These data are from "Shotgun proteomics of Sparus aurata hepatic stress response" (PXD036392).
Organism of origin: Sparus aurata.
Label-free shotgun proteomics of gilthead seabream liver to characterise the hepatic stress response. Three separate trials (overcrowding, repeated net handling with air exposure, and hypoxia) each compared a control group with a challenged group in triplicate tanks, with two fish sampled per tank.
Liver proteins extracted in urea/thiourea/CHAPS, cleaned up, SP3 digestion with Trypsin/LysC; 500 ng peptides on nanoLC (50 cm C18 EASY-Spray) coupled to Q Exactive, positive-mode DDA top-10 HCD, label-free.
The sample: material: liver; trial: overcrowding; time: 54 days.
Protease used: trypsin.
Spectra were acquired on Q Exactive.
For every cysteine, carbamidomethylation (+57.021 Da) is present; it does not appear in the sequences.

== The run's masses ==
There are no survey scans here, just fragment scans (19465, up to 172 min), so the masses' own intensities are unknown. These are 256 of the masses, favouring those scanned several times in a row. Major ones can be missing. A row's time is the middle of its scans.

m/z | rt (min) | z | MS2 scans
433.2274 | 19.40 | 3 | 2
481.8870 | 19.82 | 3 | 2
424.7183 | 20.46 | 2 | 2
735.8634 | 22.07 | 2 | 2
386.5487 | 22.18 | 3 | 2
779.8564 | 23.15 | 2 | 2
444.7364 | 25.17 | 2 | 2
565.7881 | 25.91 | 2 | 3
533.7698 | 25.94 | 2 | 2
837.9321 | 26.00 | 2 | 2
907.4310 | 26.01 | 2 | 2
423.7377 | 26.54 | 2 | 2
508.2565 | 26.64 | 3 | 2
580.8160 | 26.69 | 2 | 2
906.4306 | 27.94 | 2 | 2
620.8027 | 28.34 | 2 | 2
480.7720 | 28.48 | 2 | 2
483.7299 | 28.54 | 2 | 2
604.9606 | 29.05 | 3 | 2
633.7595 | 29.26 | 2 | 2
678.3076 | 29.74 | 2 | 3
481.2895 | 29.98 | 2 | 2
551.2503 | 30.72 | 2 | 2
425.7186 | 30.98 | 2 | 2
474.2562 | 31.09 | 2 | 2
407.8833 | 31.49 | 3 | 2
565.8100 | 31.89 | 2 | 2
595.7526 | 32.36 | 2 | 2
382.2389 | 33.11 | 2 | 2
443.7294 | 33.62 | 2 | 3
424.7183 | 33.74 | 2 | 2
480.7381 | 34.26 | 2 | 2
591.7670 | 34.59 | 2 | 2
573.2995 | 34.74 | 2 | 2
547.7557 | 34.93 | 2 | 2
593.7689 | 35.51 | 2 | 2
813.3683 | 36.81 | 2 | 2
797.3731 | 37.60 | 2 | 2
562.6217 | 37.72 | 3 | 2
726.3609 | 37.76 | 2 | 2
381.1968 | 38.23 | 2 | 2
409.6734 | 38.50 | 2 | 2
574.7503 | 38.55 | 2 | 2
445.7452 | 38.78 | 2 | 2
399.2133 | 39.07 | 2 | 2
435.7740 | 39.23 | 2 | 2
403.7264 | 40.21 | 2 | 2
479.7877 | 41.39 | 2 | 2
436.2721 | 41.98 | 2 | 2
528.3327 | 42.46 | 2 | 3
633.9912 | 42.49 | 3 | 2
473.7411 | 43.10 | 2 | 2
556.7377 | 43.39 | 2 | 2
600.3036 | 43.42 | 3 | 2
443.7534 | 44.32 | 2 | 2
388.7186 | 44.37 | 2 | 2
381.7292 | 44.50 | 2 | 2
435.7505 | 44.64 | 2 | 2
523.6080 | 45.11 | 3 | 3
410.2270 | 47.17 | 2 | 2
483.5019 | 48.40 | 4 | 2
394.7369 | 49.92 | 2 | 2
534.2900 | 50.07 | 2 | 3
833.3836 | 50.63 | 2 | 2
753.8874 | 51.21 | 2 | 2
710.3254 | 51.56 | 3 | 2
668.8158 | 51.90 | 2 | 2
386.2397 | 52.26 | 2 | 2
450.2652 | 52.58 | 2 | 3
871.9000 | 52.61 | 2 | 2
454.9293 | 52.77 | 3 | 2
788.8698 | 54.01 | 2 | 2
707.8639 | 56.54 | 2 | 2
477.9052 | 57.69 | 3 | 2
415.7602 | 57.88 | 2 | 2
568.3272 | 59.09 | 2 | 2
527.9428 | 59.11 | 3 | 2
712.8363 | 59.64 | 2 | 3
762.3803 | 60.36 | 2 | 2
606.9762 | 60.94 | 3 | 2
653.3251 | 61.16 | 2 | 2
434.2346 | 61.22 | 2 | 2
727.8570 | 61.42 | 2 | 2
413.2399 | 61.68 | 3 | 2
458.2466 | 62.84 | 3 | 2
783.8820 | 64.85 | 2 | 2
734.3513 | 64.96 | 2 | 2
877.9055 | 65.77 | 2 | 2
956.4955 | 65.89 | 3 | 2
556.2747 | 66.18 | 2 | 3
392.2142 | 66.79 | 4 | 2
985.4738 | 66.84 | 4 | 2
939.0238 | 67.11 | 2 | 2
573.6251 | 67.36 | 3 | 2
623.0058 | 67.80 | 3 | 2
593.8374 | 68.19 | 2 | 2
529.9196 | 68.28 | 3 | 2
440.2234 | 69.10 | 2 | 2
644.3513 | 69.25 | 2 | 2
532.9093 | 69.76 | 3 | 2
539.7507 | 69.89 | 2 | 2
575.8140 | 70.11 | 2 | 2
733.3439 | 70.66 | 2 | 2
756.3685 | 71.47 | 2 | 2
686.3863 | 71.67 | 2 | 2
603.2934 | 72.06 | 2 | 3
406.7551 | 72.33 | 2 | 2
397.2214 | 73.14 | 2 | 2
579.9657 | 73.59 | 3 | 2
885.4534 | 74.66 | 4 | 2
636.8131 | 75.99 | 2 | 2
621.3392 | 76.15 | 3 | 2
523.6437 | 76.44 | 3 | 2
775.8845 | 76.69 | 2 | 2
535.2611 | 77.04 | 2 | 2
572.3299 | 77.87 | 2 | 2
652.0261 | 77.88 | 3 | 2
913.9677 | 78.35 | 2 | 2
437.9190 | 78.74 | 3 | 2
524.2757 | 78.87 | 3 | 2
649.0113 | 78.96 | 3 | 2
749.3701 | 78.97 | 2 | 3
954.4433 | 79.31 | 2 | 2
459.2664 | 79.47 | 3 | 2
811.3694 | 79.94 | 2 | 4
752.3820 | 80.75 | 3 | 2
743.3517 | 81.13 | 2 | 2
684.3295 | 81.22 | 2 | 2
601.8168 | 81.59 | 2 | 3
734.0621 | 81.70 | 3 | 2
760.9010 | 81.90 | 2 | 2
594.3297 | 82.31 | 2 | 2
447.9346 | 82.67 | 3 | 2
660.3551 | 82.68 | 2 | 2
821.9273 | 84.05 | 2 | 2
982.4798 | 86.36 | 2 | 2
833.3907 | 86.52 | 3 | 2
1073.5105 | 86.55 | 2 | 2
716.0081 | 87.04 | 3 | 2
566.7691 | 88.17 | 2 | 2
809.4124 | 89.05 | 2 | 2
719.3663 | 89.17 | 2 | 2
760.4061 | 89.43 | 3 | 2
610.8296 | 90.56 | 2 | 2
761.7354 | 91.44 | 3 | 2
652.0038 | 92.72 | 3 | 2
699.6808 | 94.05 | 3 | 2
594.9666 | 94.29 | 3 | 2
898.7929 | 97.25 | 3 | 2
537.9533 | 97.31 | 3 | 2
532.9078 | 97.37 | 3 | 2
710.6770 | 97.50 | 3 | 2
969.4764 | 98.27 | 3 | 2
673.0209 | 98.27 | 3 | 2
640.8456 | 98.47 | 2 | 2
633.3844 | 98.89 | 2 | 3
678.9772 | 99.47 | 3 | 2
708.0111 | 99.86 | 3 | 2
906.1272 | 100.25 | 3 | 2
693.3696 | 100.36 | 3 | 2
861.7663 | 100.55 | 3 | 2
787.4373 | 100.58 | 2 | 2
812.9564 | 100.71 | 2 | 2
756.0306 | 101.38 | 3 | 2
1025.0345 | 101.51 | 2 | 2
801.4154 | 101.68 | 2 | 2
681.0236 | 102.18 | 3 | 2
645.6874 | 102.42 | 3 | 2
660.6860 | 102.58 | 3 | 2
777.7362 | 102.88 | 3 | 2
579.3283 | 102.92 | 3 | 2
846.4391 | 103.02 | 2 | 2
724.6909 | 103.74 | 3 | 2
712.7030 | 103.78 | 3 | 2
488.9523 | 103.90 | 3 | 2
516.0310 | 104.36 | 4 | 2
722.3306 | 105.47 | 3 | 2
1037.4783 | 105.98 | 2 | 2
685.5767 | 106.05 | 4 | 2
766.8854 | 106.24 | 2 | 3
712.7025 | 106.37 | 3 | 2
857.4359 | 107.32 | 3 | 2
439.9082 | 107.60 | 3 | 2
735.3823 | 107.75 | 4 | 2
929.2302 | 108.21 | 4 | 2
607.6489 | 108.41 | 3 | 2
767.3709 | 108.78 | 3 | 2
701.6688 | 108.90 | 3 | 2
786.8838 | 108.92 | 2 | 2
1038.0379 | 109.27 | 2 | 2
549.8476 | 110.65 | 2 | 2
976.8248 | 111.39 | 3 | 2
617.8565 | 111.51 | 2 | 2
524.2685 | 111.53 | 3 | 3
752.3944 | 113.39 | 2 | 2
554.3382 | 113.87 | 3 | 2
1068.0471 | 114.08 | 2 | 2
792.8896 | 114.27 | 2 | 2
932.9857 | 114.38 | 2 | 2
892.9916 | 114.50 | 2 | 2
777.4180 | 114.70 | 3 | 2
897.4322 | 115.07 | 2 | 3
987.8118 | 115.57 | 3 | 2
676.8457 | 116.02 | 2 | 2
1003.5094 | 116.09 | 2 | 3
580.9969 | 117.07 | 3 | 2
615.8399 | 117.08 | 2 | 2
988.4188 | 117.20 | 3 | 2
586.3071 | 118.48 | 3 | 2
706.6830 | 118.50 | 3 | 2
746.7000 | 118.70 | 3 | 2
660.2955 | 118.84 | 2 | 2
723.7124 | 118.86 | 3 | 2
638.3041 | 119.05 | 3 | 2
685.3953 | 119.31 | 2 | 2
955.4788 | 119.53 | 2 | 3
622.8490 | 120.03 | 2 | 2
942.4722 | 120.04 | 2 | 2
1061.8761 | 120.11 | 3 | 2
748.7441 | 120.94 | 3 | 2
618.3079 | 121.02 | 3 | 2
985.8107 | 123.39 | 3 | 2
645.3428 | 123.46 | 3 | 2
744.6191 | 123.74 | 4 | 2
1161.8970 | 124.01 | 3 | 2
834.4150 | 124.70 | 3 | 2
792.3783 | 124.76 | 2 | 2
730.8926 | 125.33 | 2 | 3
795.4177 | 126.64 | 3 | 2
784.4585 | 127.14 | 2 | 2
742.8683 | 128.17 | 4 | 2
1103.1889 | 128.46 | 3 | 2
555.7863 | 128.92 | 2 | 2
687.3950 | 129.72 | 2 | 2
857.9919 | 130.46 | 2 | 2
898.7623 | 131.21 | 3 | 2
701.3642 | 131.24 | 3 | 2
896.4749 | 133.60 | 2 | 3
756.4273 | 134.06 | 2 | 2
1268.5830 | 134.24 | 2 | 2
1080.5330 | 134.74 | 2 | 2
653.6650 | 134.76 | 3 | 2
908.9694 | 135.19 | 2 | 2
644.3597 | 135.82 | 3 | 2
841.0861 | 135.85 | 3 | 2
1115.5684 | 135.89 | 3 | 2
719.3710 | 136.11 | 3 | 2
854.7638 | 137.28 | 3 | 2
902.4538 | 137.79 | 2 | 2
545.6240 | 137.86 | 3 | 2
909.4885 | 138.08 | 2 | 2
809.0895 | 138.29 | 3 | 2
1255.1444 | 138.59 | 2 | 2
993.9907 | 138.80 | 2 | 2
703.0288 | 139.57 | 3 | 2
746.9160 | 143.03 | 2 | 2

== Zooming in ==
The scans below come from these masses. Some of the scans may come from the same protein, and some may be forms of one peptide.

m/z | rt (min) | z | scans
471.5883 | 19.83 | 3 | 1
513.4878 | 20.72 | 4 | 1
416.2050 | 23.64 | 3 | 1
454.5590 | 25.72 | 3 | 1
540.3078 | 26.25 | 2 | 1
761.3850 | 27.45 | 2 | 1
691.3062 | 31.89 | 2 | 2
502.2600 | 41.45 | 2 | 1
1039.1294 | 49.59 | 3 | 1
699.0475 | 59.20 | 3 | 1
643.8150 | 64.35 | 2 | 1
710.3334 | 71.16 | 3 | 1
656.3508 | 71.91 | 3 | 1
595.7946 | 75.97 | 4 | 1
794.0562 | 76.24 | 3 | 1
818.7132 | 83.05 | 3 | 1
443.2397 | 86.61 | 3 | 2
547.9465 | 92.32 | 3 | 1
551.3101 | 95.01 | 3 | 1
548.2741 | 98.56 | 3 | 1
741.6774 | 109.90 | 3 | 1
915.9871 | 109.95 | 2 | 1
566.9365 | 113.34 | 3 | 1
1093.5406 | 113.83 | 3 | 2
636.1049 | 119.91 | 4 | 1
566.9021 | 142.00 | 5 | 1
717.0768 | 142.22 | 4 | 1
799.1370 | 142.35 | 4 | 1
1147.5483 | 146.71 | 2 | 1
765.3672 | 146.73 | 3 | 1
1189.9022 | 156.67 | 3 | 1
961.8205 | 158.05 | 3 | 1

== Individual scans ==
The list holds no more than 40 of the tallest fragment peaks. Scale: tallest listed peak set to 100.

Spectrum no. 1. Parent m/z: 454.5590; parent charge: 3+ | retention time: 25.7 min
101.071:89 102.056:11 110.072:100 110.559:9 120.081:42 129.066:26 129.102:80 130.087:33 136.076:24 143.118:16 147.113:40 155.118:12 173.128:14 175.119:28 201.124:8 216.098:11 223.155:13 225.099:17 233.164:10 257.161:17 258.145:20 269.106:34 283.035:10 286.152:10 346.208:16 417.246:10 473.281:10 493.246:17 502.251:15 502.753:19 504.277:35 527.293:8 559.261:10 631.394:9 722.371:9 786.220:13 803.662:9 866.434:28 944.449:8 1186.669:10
Candidate: GAVMHSFQSAAQK (prob. 0.99)
Source protein: Methionine--tRNA ligase, cytoplasmic (MARS1, A0A671Y775)
Assignments:
immonium H 110.072
a2 101.071
y1-H2O 129.102
immonium F 120.081
y1 147.113
y5 504.277
internal-MH 269.106
y1-NH3 130.087
y8 866.434
b2 129.066
y2-NH3 258.145
y9++ isotope 502.753
y2-H2O 257.161
y9-H2O++ 493.246
internal-HS 225.099
y3 346.208
y9++ 502.251
internal-QS 216.098
y4 417.246
y10-NH3++ 559.261

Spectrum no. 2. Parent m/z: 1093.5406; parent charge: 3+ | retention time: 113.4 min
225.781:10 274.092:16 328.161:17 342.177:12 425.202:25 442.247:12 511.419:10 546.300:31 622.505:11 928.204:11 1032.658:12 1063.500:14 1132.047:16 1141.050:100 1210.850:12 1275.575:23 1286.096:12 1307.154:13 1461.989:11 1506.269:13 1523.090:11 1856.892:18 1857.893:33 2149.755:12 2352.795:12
Candidate: VNNLLDSLEPPTEPGLAATAPDSESVDGREGK (prob. 0.60)
Source protein: Trafficking from ER to golgi regulator (TFG, A0A671V126), if the peptide is right
Assignments:
y23++ 1141.050
y19 isotope 1857.893
y5 546.300
internal-EPPT 425.202
y12 1275.575
y19 1856.892
b3 328.161
y23-H2O++ 1132.047
y10 1063.500
internal-NNL 342.177

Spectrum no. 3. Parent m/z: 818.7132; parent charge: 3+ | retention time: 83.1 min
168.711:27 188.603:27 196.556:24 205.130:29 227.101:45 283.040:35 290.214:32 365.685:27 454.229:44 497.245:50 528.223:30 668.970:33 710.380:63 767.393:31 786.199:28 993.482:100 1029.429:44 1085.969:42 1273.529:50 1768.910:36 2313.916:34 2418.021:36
Candidate: KVMEDVEEDESVAPEVVDSYGK (prob. 0.60)
Source protein: N-acetylneuraminate-9-phosphate synthase (NANS, A0A671UX62), if the peptide is right
Assignments:
y9 993.482
b11-H2O 1273.529
y9++ 497.245
y4 454.229
y7 767.393

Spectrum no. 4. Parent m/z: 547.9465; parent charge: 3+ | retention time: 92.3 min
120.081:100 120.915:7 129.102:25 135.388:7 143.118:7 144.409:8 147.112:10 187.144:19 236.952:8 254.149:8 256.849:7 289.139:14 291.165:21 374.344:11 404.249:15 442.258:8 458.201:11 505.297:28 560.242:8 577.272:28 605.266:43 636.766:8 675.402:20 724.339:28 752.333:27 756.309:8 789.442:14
Candidate: DREGFFTNGLTLGSK (prob. 0.99)
Source protein: Profilin (pfn2, A0A671Z4F9)
Assignments:
immonium F 120.081
b5 605.266
y5 505.297
a6 724.339
a5 577.272
b6 752.333
y1-H2O 129.102
y3 291.165
y7 675.402
y4 404.249
y8 789.442
b4 458.201
y1 147.112

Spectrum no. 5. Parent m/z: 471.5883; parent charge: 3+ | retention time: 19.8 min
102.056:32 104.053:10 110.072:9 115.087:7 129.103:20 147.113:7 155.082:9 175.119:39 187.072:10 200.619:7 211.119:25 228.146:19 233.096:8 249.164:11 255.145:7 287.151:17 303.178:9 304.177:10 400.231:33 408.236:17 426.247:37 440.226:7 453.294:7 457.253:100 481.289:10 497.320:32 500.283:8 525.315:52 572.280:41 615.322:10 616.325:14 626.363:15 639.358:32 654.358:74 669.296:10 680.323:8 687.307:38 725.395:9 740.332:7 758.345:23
Candidate: TGASVQAATLSPGPR (prob. 0.90)
Source protein: Rho GTPase-activating protein 10 (ARHGAP10, A0A671UUA9)
Assignments:
y1 175.119
y4 426.247
y4-H2O 408.236
y6 626.363
b7 615.322
y2-NH3 255.145

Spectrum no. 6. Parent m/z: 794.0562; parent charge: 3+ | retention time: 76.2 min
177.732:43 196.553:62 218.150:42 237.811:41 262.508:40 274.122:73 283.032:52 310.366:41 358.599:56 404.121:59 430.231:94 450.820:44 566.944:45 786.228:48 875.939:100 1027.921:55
Candidate: ICDQISDAVLDAHLRQDPDAK (prob. 0.60)
Source protein: S-adenosylmethionine synthase (MAT1A, A0A671YP32), if the peptide is right
Assignments:
y16++ 875.939
y4 430.231
b2 274.122
internal-CDQ 404.121
y2 218.150

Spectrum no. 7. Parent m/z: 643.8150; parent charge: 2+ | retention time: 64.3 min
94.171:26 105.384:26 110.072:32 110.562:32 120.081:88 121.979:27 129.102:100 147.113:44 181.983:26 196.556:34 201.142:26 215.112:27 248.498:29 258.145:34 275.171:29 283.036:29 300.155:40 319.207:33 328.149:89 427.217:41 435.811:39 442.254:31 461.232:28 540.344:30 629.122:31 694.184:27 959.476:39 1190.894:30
Candidate: [Acetyl]-ADVVAEQAADQK (prob. 0.90)
Source protein: Methionine aminopeptidase 2 (METAP2, A0A671WX45)
Assignments:
y1-H2O 129.102
b3 328.149
y1 147.113
b4 427.217
a3 300.155
y9 959.476
y2-NH3 258.145
y2 275.171
y4 461.232

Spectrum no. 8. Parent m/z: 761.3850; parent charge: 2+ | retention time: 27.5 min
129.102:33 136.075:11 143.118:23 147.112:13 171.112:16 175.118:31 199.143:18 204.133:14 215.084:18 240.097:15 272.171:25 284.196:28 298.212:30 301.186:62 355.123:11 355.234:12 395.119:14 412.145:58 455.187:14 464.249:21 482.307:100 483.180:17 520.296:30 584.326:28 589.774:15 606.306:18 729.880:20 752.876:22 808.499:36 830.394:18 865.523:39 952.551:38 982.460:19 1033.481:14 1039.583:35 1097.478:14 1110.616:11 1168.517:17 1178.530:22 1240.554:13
Candidate: [Gln->pyro-Glu]-QQDGASSGPTKPLPR (prob. 0.99)
Source protein: Sarcosine dehydrogenase, mitochondrial (SARDH, A0A671X3W7)
Assignments:
y4 482.307
b4 412.145
y8 865.523
y9 952.551
y7 808.499
y10 1039.583
y1 175.118
y10++ 520.296
y12++ 584.326
y2 272.171
prec-NH3++ 752.876
b5 483.180
b2 240.097
a5 455.187
b4-NH3 395.119
b3 355.123
y11 1110.616

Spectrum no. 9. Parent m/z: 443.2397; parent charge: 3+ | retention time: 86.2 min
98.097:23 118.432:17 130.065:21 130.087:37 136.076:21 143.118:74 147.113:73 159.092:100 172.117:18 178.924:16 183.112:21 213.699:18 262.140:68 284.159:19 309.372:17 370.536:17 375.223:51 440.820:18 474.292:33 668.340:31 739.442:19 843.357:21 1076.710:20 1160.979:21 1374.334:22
Candidate: SSFKFAWVLDK (prob. 0.99)
Source protein: a variant or close relative of Elongation factor 1-alpha (LOC115578802, A0A671YVJ2)
Assignments:
immonium W 159.092
y1 147.113
y2 262.140
y3 375.223
y1-NH3 130.087
y4 474.292
b6 668.340

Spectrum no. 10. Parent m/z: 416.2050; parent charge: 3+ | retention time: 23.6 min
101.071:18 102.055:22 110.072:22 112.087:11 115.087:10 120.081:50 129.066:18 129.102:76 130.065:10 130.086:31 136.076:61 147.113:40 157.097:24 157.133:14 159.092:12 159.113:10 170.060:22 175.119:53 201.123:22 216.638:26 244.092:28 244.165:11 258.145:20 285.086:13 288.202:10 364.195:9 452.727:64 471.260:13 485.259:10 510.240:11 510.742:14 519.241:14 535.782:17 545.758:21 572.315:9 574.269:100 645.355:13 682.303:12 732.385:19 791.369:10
Candidate: VGADLEDDTRR (prob. 0.99)
Source protein: Mitochondrial enolase superfamily member 1 (ENOSF1, A0A671VHM4)
Assignments:
y10++ 574.269
a2 129.102
y7++ 452.727
y1 175.119
internal-GAD 244.092
y3++ 216.638
b2 157.097
immonium E 102.055
y9++ 545.758
internal-GA-CO 101.071
internal-GA 129.066
y8++ isotope 510.742
b7-H2O 682.303
immonium R-NH3 112.087
y8++ 510.240
y6 791.369

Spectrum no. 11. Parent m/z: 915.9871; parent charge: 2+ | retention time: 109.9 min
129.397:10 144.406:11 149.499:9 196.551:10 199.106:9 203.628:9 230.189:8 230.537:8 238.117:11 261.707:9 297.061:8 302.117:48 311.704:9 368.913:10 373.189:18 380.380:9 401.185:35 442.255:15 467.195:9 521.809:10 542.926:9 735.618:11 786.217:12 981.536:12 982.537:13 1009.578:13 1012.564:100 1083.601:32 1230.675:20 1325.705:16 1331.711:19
Candidate: P[Oxidation]GMVVTFAPPQLTTEVK (prob. 0.75); else PGM[Oxidation]VVTFAPPQLTTEVK (prob. 0.10)
The site of the modification is ambiguous.
Source protein: Elongation factor 1-alpha (LOC115578802, A0A671YVJ2)
Assignments for the leading candidate:
y9 1012.564
b3 302.117
b4 401.185
y10 1083.601
y11 1230.675
y12 1331.711
a4 373.189

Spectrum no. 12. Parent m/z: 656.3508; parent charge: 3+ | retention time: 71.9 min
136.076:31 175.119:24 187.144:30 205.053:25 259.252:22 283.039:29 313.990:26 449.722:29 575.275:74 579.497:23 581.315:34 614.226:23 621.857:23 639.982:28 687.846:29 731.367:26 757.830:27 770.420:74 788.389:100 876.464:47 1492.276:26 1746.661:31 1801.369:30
Candidate: YVIHTVGPIAQGGVGDVER (prob. 0.90)
Source protein: Mono-ADP ribosylhydrolase 1 (MACROD1, A0A671X1P6)
Assignments:
y8 788.389
b7 770.420
y5 575.275
immonium Y 136.076
y9-H2O++ 449.722
y7 731.367
y1 175.119

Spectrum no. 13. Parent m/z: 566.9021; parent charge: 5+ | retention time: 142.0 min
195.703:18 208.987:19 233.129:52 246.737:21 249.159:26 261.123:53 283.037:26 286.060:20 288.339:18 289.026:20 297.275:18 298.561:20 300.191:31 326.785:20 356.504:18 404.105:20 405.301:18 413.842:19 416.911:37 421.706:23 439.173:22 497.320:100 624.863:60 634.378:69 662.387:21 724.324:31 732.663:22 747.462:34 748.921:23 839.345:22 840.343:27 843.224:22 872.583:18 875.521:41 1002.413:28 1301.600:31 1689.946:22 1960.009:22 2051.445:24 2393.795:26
Candidate: SVIYDWVHWDPALPYIQIHPRPK (prob. 0.90)
Source protein: 1,4-alpha-glucan branching enzyme (GBE1, A0A671V463)
Assignments:
y4 497.320
y5 634.378
y10++ 624.863
y7 875.521
y10+++ 416.911
y6 747.462
b10 1301.600
b3 300.191
internal-HWD 439.173

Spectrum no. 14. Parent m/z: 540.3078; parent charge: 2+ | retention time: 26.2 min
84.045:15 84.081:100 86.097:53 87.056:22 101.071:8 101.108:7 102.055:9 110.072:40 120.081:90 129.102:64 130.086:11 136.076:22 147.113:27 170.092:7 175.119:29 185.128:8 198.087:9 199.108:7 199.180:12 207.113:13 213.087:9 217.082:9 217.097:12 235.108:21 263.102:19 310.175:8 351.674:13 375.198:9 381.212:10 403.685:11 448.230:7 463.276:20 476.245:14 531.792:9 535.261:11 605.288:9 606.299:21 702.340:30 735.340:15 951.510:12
Candidate: KSELIQAYK (prob. 0.99)
Source protein: Zgc:136472 (zgc:136472, A0A671XCP7)
Assignments:
immonium K-NH3 84.081
y1-H2O 129.102
immonium L/I 86.097
y1 147.113
immonium Y 136.076
immonium E-H2O 84.045
y8 951.510
y1-NH3 130.086
y3 381.212
prec-NH3++ 531.792
immonium E 102.055
immonium Q 101.071
y2 310.175
a1 101.108
b2-NH3 199.108
Probably co-isolated: FDNPETAER [z=2] - y1 175.119, b2 263.102, y3 375.198, y4 476.245, y5 605.288, y6 702.340

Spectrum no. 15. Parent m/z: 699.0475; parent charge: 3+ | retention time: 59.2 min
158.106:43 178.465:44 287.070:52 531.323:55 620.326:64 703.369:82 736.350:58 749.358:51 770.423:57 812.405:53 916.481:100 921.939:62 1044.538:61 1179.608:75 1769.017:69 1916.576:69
Relative to scan 12, the neutral mass is about 128.09 Da heavier. The peaks in common include that scan's b7. Moved by the same mass: that scan's y5 to 703.369 (y6 here), y8 to 916.481 (y9 here).
Candidate: YVIHTVGPIAQGGVGDVERK (prob. 0.90)
Source protein: Mono-ADP ribosylhydrolase 1 (MACROD1, A0A671X1P6)
Assignments:
y9 916.481
y6 703.369
y10 1044.538
b7 770.423
y4 531.323

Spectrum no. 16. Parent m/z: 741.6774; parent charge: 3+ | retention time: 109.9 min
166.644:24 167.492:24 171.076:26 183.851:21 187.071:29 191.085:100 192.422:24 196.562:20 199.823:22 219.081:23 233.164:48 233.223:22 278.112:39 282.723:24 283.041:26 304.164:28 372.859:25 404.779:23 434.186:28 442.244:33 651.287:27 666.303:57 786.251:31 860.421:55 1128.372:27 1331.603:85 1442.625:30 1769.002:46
Candidate: SMEGVFIQPNMEPLHHDEL (prob. 0.60)
Source protein: Stromal cell-derived factor 2-like 1 (SDF2L1, A0A671VFL4), if the peptide is right
Assignments:
a2 191.085
y11 1331.603
y11++ 666.303
y7 860.421
b13-H2O 1442.625
internal-GVF 304.164
b6 651.287
b2 219.081

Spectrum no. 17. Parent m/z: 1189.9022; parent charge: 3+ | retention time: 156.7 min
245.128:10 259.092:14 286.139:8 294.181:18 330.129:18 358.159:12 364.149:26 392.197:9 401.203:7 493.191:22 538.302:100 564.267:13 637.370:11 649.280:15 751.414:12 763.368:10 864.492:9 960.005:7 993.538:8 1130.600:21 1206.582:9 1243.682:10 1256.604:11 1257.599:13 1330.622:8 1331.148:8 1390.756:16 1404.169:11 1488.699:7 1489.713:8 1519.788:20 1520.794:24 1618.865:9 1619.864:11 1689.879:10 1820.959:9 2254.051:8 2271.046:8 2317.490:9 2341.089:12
Candidate: YAEEVGIFFTASGMDEMAVEFLHELNVPFFK (prob. 0.99)
Source protein: N-acetylneuraminate-9-phosphate synthase (NANS, A0A671UX62)
Assignments:
y4 538.302
b3 364.149
y12 isotope 1520.794
b4 493.191
y9 1130.600
y12 1519.788
internal-AEE 330.129
y2 294.181
y11 1390.756
b6 649.280
internal-EE 259.092
internal-EEV 358.159
y6 751.414
y13 isotope 1619.864
y5 637.370
y22++ 1256.604
y14 1689.879
internal-PF 245.128
y10 1243.682
y13 1618.865
y7 864.492
y15 1820.959
internal-PFF 392.197
internal-EVG 286.139
y8 993.538
y26++ 1488.699

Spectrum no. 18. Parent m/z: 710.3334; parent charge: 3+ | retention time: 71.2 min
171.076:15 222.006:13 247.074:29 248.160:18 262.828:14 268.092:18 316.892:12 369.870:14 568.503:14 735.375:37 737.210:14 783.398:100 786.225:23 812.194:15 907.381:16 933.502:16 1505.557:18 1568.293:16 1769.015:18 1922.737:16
Candidate: MDSTEPPYSQARFEEITK (prob. 0.60)
Source protein: Elongation factor 1-alpha (LOC115578802, A0A671YVJ2), if the peptide is right
Assignments:
y13++ 783.398
b2 247.074
y2 248.160

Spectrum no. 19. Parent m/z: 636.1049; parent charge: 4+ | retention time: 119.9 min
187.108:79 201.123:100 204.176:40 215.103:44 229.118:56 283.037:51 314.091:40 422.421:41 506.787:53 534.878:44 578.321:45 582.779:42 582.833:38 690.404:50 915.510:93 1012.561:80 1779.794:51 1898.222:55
Candidate: VETGVLKPGMVVTFAPPQLTTEVK (prob. 0.60)
Source protein: Elongation factor 1-alpha (LOC115578802, A0A671YVJ2), if the peptide is right
Assignments:
a2 201.123
y8 915.510
b10 1012.561
b2 229.118
b10++ 506.787
y6 690.404

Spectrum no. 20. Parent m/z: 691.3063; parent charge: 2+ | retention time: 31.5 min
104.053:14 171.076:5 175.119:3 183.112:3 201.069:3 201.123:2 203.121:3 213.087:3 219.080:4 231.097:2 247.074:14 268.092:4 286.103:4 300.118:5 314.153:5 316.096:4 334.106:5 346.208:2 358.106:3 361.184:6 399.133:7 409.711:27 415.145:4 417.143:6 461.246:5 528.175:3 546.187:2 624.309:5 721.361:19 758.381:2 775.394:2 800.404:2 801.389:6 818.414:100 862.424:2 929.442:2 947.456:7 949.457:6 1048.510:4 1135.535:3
Candidate: MDSTEPPYSQAR (prob. 0.99)
Source protein: Elongation factor 1-alpha (LOC115578802, A0A671YVJ2)
Assignments:
y7 818.414
y7++ 409.711
y6 721.361
immonium M 104.053
b2 247.074
y8 947.456
b4-H2O 417.143
y6++ 361.184
y7-NH3 801.389
b3 334.106
y4 461.246
y5 624.309
y9 1048.510
a2 219.080
b3-H2O 316.096
y10 1135.535
y1 175.119
internal-TE-H2O 213.087
internal-TE 231.097
y7-H2O 800.404
y8-H2O 929.442
b5-H2O 546.187
Probably co-isolated: VTMVSSGGSEVGAAK [z=2] - b2 201.123, y4 346.208, y9 775.394, y10 862.424, y11 949.457

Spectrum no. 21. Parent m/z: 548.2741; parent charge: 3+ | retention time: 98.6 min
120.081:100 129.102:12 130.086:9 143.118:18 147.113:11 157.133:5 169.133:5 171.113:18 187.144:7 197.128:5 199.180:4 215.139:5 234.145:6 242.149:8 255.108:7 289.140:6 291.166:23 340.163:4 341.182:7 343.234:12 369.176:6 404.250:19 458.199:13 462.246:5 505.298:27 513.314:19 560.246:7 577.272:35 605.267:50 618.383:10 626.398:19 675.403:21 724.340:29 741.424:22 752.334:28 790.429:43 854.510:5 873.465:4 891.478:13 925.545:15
Compared with scan 4, the neutral mass is about 0.98 Da heavier. The peaks in common include scan 4's b4, b5, b6, y1, y3, y4, y5 and y7. Shifted by that mass: scan 4's y8 to 790.429.
Candidate: DREGFFTN[Deamidated]GLTLGSK (prob. 0.99)
Source protein: Profilin (pfn2, A0A671Z4F9)
Assignments:
immonium F 120.081
b5 605.267
y8 790.429
a5 577.272
a6 724.340
b6 752.334
y5 505.298
y3 291.166
y7 675.403
y4 404.250
internal-GL-CO 143.118
internal-GL 171.113
y9 891.478
b4 458.199
y1-H2O 129.102
y1 147.113
y6 618.383
y1-NH3 130.086
internal-LT-CO 187.144
b2-NH3 255.108
y2 234.145
internal-LT-H2O 197.128
internal-LT 215.139
y9-H2O 873.465

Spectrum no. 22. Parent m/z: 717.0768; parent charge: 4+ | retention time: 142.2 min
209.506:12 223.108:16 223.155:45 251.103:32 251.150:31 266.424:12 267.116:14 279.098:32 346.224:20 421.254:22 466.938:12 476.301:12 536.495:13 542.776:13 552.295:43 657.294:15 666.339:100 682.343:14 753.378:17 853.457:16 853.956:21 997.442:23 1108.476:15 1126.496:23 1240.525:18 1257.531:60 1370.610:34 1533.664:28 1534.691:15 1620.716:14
Candidate: HILGMNVADYMSYLMEEDEDAYKK (prob. 0.90)
Source protein: Large ribosomal subunit protein uL18 (RPL5, A0A671XQT6)
Assignments:
b6 666.339
y10 1257.531
a2 223.155
b5 552.295
y11 1370.610
internal-SY 251.103
internal-DY 279.098
b2 251.150
y12 1533.664
y9 1126.496
y8 997.442
b4 421.254
b3-H2O 346.224
y6 753.378
internal-SY-CO 223.108
y9-H2O 1108.476
y13 1620.716

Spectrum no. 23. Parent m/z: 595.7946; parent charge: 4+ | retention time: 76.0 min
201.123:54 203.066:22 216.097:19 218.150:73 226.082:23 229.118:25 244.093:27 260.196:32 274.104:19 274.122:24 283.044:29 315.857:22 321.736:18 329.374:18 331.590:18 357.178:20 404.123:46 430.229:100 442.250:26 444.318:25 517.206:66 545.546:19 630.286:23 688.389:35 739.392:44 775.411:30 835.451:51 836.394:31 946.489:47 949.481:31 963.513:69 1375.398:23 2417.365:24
Candidate: ICDQISDAVLDAHLRQDPDAK (prob. 0.90)
Source protein: S-adenosylmethionine synthase (MAT1A, A0A671YP32)
Assignments:
y4 430.229
y2 218.150
b4 517.206
y2-NH3 201.123
internal-CDQ 404.123
y13++ 739.392
b2 274.122
b5 630.286
internal-SDA 274.104
Probably co-isolated: VEQFDEALIK [z=2] - b2 229.118, y2 260.196, b3 357.178, y4 444.318, y6 688.389, y7 835.451, y8 963.513

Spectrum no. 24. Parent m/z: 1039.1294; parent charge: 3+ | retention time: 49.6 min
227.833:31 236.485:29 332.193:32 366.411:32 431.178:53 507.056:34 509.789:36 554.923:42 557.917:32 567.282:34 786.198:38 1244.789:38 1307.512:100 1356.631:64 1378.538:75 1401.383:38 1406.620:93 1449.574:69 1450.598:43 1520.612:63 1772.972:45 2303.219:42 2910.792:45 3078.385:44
Candidate: SPPESTKPASTADSPAAAAAEEEEEDESSPK (prob. 0.60)
Source protein: TBC1 domain family member 8B (TBC1D8B, A0A671WVB4), if the peptide is right
Assignments:
y11 1307.512
y12 1378.538
y13 1449.574
y14 1520.612

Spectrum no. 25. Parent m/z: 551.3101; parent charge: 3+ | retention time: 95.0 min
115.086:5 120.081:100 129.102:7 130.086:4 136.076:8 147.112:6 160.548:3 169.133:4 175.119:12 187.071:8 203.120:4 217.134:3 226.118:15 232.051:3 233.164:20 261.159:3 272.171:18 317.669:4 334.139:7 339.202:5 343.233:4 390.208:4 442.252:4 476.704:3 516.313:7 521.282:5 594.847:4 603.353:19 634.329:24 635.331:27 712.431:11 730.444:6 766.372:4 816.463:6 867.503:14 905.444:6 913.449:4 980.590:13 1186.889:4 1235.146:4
Candidate: FLADPQLHTILVER (prob. 0.99)
Source protein: Cytoplasmic dynein 1 heavy chain 1 (DYNC1H1, A0A671V6I0)
Assignments:
immonium F 120.081
a2 233.164
y10++ 603.353
internal-PQ 226.118
y7 867.503
y8 980.590
y1 175.119
y6-H2O 712.431
internal-AD 187.071
y4 516.313
y6 730.444
b8-NH3 905.444
internal-PQL 339.202
b2 261.159

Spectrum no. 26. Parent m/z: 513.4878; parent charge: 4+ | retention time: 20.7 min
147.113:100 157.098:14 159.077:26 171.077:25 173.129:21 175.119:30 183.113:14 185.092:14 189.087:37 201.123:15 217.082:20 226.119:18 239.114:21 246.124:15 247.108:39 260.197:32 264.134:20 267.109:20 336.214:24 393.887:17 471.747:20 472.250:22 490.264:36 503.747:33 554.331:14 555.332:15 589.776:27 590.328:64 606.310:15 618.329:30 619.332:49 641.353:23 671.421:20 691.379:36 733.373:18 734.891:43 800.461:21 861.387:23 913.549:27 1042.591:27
Candidate: LSENEEEKKEEDSDEIK (prob. 0.90)
Source protein: Cysteine and histidine-rich domain-containing protein 1 (CHORDC1, A0A671VPM1)
Assignments:
y1 147.113
y2 260.197
y14++ 861.387
a2 173.129
b2 201.123
b2-H2O 183.113
Probably co-isolated: ASTTHELEGRPTIK [z=3] - b2 159.077, y6 671.421, y7 800.461, y8 913.549, y9 1042.591

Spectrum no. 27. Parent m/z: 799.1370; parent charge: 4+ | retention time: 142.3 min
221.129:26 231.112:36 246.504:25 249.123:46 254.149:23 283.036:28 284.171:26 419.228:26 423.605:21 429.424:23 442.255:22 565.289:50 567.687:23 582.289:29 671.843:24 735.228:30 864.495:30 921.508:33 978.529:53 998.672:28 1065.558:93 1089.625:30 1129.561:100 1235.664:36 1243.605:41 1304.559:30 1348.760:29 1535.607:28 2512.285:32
Candidate: DVFTSSFHYYGIASYLVNPGSQSEFLHK (prob. 0.60)
Source protein: Sulfotransferase (LOC115570925, A0A671VI54), if the peptide is right
Assignments:
y10 1129.561
y10++ 565.289
y11 1243.605
b11 1304.559
y2 284.171
y12++ 671.843

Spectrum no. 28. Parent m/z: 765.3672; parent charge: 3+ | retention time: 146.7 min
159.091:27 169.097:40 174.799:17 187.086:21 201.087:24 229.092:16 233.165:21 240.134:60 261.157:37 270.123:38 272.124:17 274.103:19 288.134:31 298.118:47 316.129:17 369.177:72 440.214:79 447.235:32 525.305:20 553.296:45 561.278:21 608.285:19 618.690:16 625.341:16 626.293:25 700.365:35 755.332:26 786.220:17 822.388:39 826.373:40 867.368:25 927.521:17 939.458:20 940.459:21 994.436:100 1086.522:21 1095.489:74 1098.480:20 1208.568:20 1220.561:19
Candidate: EWAPAAEALFLTGDFNNWNK (prob. 0.99)
Source protein: 1,4-alpha-glucan branching enzyme (GBE1, A0A671V463)
Assignments:
y8 994.436
internal-PAAEA 440.214
y9 1095.489
internal-PAAE 369.177
internal-APA 240.134
b2-H2O 298.118
internal-PAAEAL 553.296
internal-AP 169.097
b8 826.373
y6 822.388
y2 261.157
y3 447.235
a2 288.134
immonium W 159.091
b7 755.332
b6 626.293
internal-AE 201.087
b9 isotope 940.459
b10 1086.522
y4 561.278
b9 939.458
y10 1208.568
internal-TGD 274.103
b6-H2O 608.285
b2 316.129
internal-AAE 272.124
internal-NN 229.092

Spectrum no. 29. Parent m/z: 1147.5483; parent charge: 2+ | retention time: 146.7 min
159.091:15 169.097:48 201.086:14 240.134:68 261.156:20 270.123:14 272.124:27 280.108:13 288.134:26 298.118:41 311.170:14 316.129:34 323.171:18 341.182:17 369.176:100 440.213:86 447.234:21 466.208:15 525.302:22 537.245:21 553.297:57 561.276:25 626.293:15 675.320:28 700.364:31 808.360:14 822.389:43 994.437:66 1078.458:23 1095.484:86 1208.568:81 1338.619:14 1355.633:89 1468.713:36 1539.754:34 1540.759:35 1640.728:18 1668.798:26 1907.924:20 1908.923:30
The same neutral mass as scan 28, at another charge and at about the same time. The peaks in common include scan 28's b6, y2, y3, y4, y6, y8, y9 and y10.
Candidate: EWAPAAEALFLTGDFNNWNK (prob. 0.99)
Source protein: 1,4-alpha-glucan branching enzyme (GBE1, A0A671V463)
Assignments:
internal-PAAE 369.176
y11 1355.633
y9 1095.484
internal-PAAEA 440.213
y10 1208.568
internal-APA 240.134
y8 994.437
internal-PAAEAL 553.297
internal-AP 169.097
y6 822.389
b2-H2O 298.118
y12 1468.713
y13 isotope 1540.759
b2 316.129
y13 1539.754
y17 isotope 1908.923
y5 675.320
internal-AAE 272.124
y14 1668.798
a2 288.134
y4 561.276
y9-NH3 1078.458
b5-H2O 537.245
y3 447.234
y17 1907.924
y2 261.156
b4-H2O 466.208
b6 626.293
immonium W 159.091
internal-APAA 311.170
b8-H2O 808.360
y11-NH3 1338.619
internal-AE 201.086

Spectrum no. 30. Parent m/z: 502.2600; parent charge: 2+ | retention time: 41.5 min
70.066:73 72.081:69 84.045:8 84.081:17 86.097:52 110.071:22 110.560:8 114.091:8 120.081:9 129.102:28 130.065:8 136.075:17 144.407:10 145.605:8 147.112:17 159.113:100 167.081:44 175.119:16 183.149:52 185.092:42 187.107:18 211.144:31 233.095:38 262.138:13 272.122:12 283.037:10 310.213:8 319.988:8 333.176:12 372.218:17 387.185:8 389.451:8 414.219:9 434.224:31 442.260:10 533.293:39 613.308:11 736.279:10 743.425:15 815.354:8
Candidate: EMPIVTADK (prob. 0.99)
Source protein: Transmembrane 6 superfamily member 2a (tm6sf2a, A0A671WS29)
Assignments:
immonium P 70.066
immonium V 72.081
immonium L/I 86.097
internal-PI-CO 183.149
y5 533.293
a2 233.095
y4 434.224
internal-PI 211.144
y1-H2O 129.102
y1 147.112
immonium K-NH3 84.081
y7++ 372.218
y7 743.425
y2 262.138
y3 333.176
immonium E-H2O 84.045
internal-VTAD 387.185
internal-PIV 310.213

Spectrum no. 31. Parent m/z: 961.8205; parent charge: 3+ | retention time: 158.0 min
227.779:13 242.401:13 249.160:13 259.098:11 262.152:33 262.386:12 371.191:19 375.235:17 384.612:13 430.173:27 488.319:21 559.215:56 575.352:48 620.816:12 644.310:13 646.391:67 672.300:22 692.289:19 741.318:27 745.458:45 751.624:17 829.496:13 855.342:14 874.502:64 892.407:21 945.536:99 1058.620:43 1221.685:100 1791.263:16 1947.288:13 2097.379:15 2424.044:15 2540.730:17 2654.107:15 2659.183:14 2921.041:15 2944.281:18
Candidate: DWQEIVSLYEADNVYLAEVASLLSR (prob. 0.99)
Source protein: CDK5 regulatory subunit associated protein 3 (CDK5RAP3, A0A671WQT3)
Assignments:
y11 1221.685
y9 945.536
y6 646.391
y8 874.502
b4 559.215
y5 575.352
y7 745.458
y10 1058.620
y2 262.152
b3 430.173
b5 672.300
y4 488.319
internal-QEI 371.191
y3 375.235
a5 644.310

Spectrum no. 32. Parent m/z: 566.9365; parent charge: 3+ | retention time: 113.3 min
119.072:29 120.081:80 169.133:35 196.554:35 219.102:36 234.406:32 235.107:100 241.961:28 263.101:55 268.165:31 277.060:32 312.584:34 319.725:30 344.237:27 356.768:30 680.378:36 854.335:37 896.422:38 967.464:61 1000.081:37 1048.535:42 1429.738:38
Candidate: DFLCPVAWYEDRK (prob. 0.90)
Source protein: Homogentisate 1,2-dioxygenase (HGD, A0A671WMF0)
Assignments:
a2 235.107
immonium F 120.081
y7 967.464
b2 263.101
y8-H2O 1048.535
y6 896.422
internal-PVA 268.165

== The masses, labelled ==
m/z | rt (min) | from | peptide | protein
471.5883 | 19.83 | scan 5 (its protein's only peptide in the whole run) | TGASVQAATLSPGPR | ARHGAP10 (rests on one peptide)
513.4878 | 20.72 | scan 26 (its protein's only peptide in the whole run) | LSENEEEKKEEDSDEIK | CHORDC1 (rests on one peptide)
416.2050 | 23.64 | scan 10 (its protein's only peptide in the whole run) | VGADLEDDTRR | ENOSF1 (rests on one peptide)
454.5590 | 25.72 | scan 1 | GAVMHSFQSAAQK | MARS1
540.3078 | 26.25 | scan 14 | KSELIQAYK | Zgc:136472 (A0A671XCP7)
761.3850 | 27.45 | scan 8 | [Gln->pyro-Glu]-QQDGASSGPTKPLPR | SARDH
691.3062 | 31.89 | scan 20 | MDSTEPPYSQAR | Elongation factor 1-alpha (A0A671YVJ2)
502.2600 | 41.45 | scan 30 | EMPIVTADK | tm6sf2a
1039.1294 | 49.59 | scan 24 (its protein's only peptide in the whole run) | SPPESTKPASTADSPAAAAAEEEEEDESSPK (uncertain) | TBC1D8B, if the peptide is right (rests on one peptide)
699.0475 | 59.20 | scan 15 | YVIHTVGPIAQGGVGDVERK | MACROD1
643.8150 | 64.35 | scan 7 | [Acetyl]-ADVVAEQAADQK | METAP2
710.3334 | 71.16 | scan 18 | MDSTEPPYSQARFEEITK (uncertain) | Elongation factor 1-alpha (A0A671YVJ2), if the peptide is right
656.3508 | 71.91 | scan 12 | YVIHTVGPIAQGGVGDVER | MACROD1
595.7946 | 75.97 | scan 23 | ICDQISDAVLDAHLRQDPDAK | MAT1A
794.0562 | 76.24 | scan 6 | ICDQISDAVLDAHLRQDPDAK (uncertain) | MAT1A, if the peptide is right
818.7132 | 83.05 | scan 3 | KVMEDVEEDESVAPEVVDSYGK (uncertain) | NANS, if the peptide is right
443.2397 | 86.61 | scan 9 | SSFKFAWVLDK | a variant or close relative of Elongation factor 1-alpha (A0A671YVJ2)
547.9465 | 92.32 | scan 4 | DREGFFTNGLTLGSK | pfn2
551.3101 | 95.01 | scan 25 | FLADPQLHTILVER | DYNC1H1
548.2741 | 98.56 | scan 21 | DREGFFTN[Deamidated]GLTLGSK | pfn2
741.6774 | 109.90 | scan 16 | SMEGVFIQPNMEPLHHDEL (uncertain) | SDF2L1, if the peptide is right
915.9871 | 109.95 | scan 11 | P[Oxidation]GMVVTFAPPQLTTEVK (site uncertain) | Elongation factor 1-alpha (A0A671YVJ2)
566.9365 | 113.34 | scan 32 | DFLCPVAWYEDRK | HGD
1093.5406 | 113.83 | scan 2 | VNNLLDSLEPPTEPGLAATAPDSESVDGREGK (uncertain) | TFG, if the peptide is right
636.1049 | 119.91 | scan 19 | VETGVLKPGMVVTFAPPQLTTEVK (uncertain) | Elongation factor 1-alpha (A0A671YVJ2), if the peptide is right
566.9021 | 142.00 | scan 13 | SVIYDWVHWDPALPYIQIHPRPK | GBE1
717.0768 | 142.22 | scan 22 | HILGMNVADYMSYLMEEDEDAYKK | RPL5
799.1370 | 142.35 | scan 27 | DVFTSSFHYYGIASYLVNPGSQSEFLHK (uncertain) | Sulfotransferase (A0A671VI54), if the peptide is right
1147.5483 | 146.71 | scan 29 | EWAPAAEALFLTGDFNNWNK | GBE1
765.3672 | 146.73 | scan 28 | EWAPAAEALFLTGDFNNWNK | GBE1
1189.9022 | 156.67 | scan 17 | YAEEVGIFFTASGMDEMAVEFLHELNVPFFK | NANS
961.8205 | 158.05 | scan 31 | DWQEIVSLYEADNVYLAEVASLLSR | CDK5RAP3

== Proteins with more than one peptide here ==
- Scans 9, 11 and 20: 3 peptides of Elongation factor 1-alpha (LOC115578802, A0A671YVJ2) or of its close relatives. Scans 18 and 19 may belong here too.
- Scans 12 and 15: 2 peptides of Mono-ADP ribosylhydrolase 1 (MACROD1, A0A671X1P6). These scans cover residues 257-276 of its 370 residues.
- Scans 13, 28 and 29: 2 peptides of 1,4-alpha-glucan branching enzyme (GBE1, A0A671V463). These scans cover residues 75-94 and 155-177 of its 689 residues.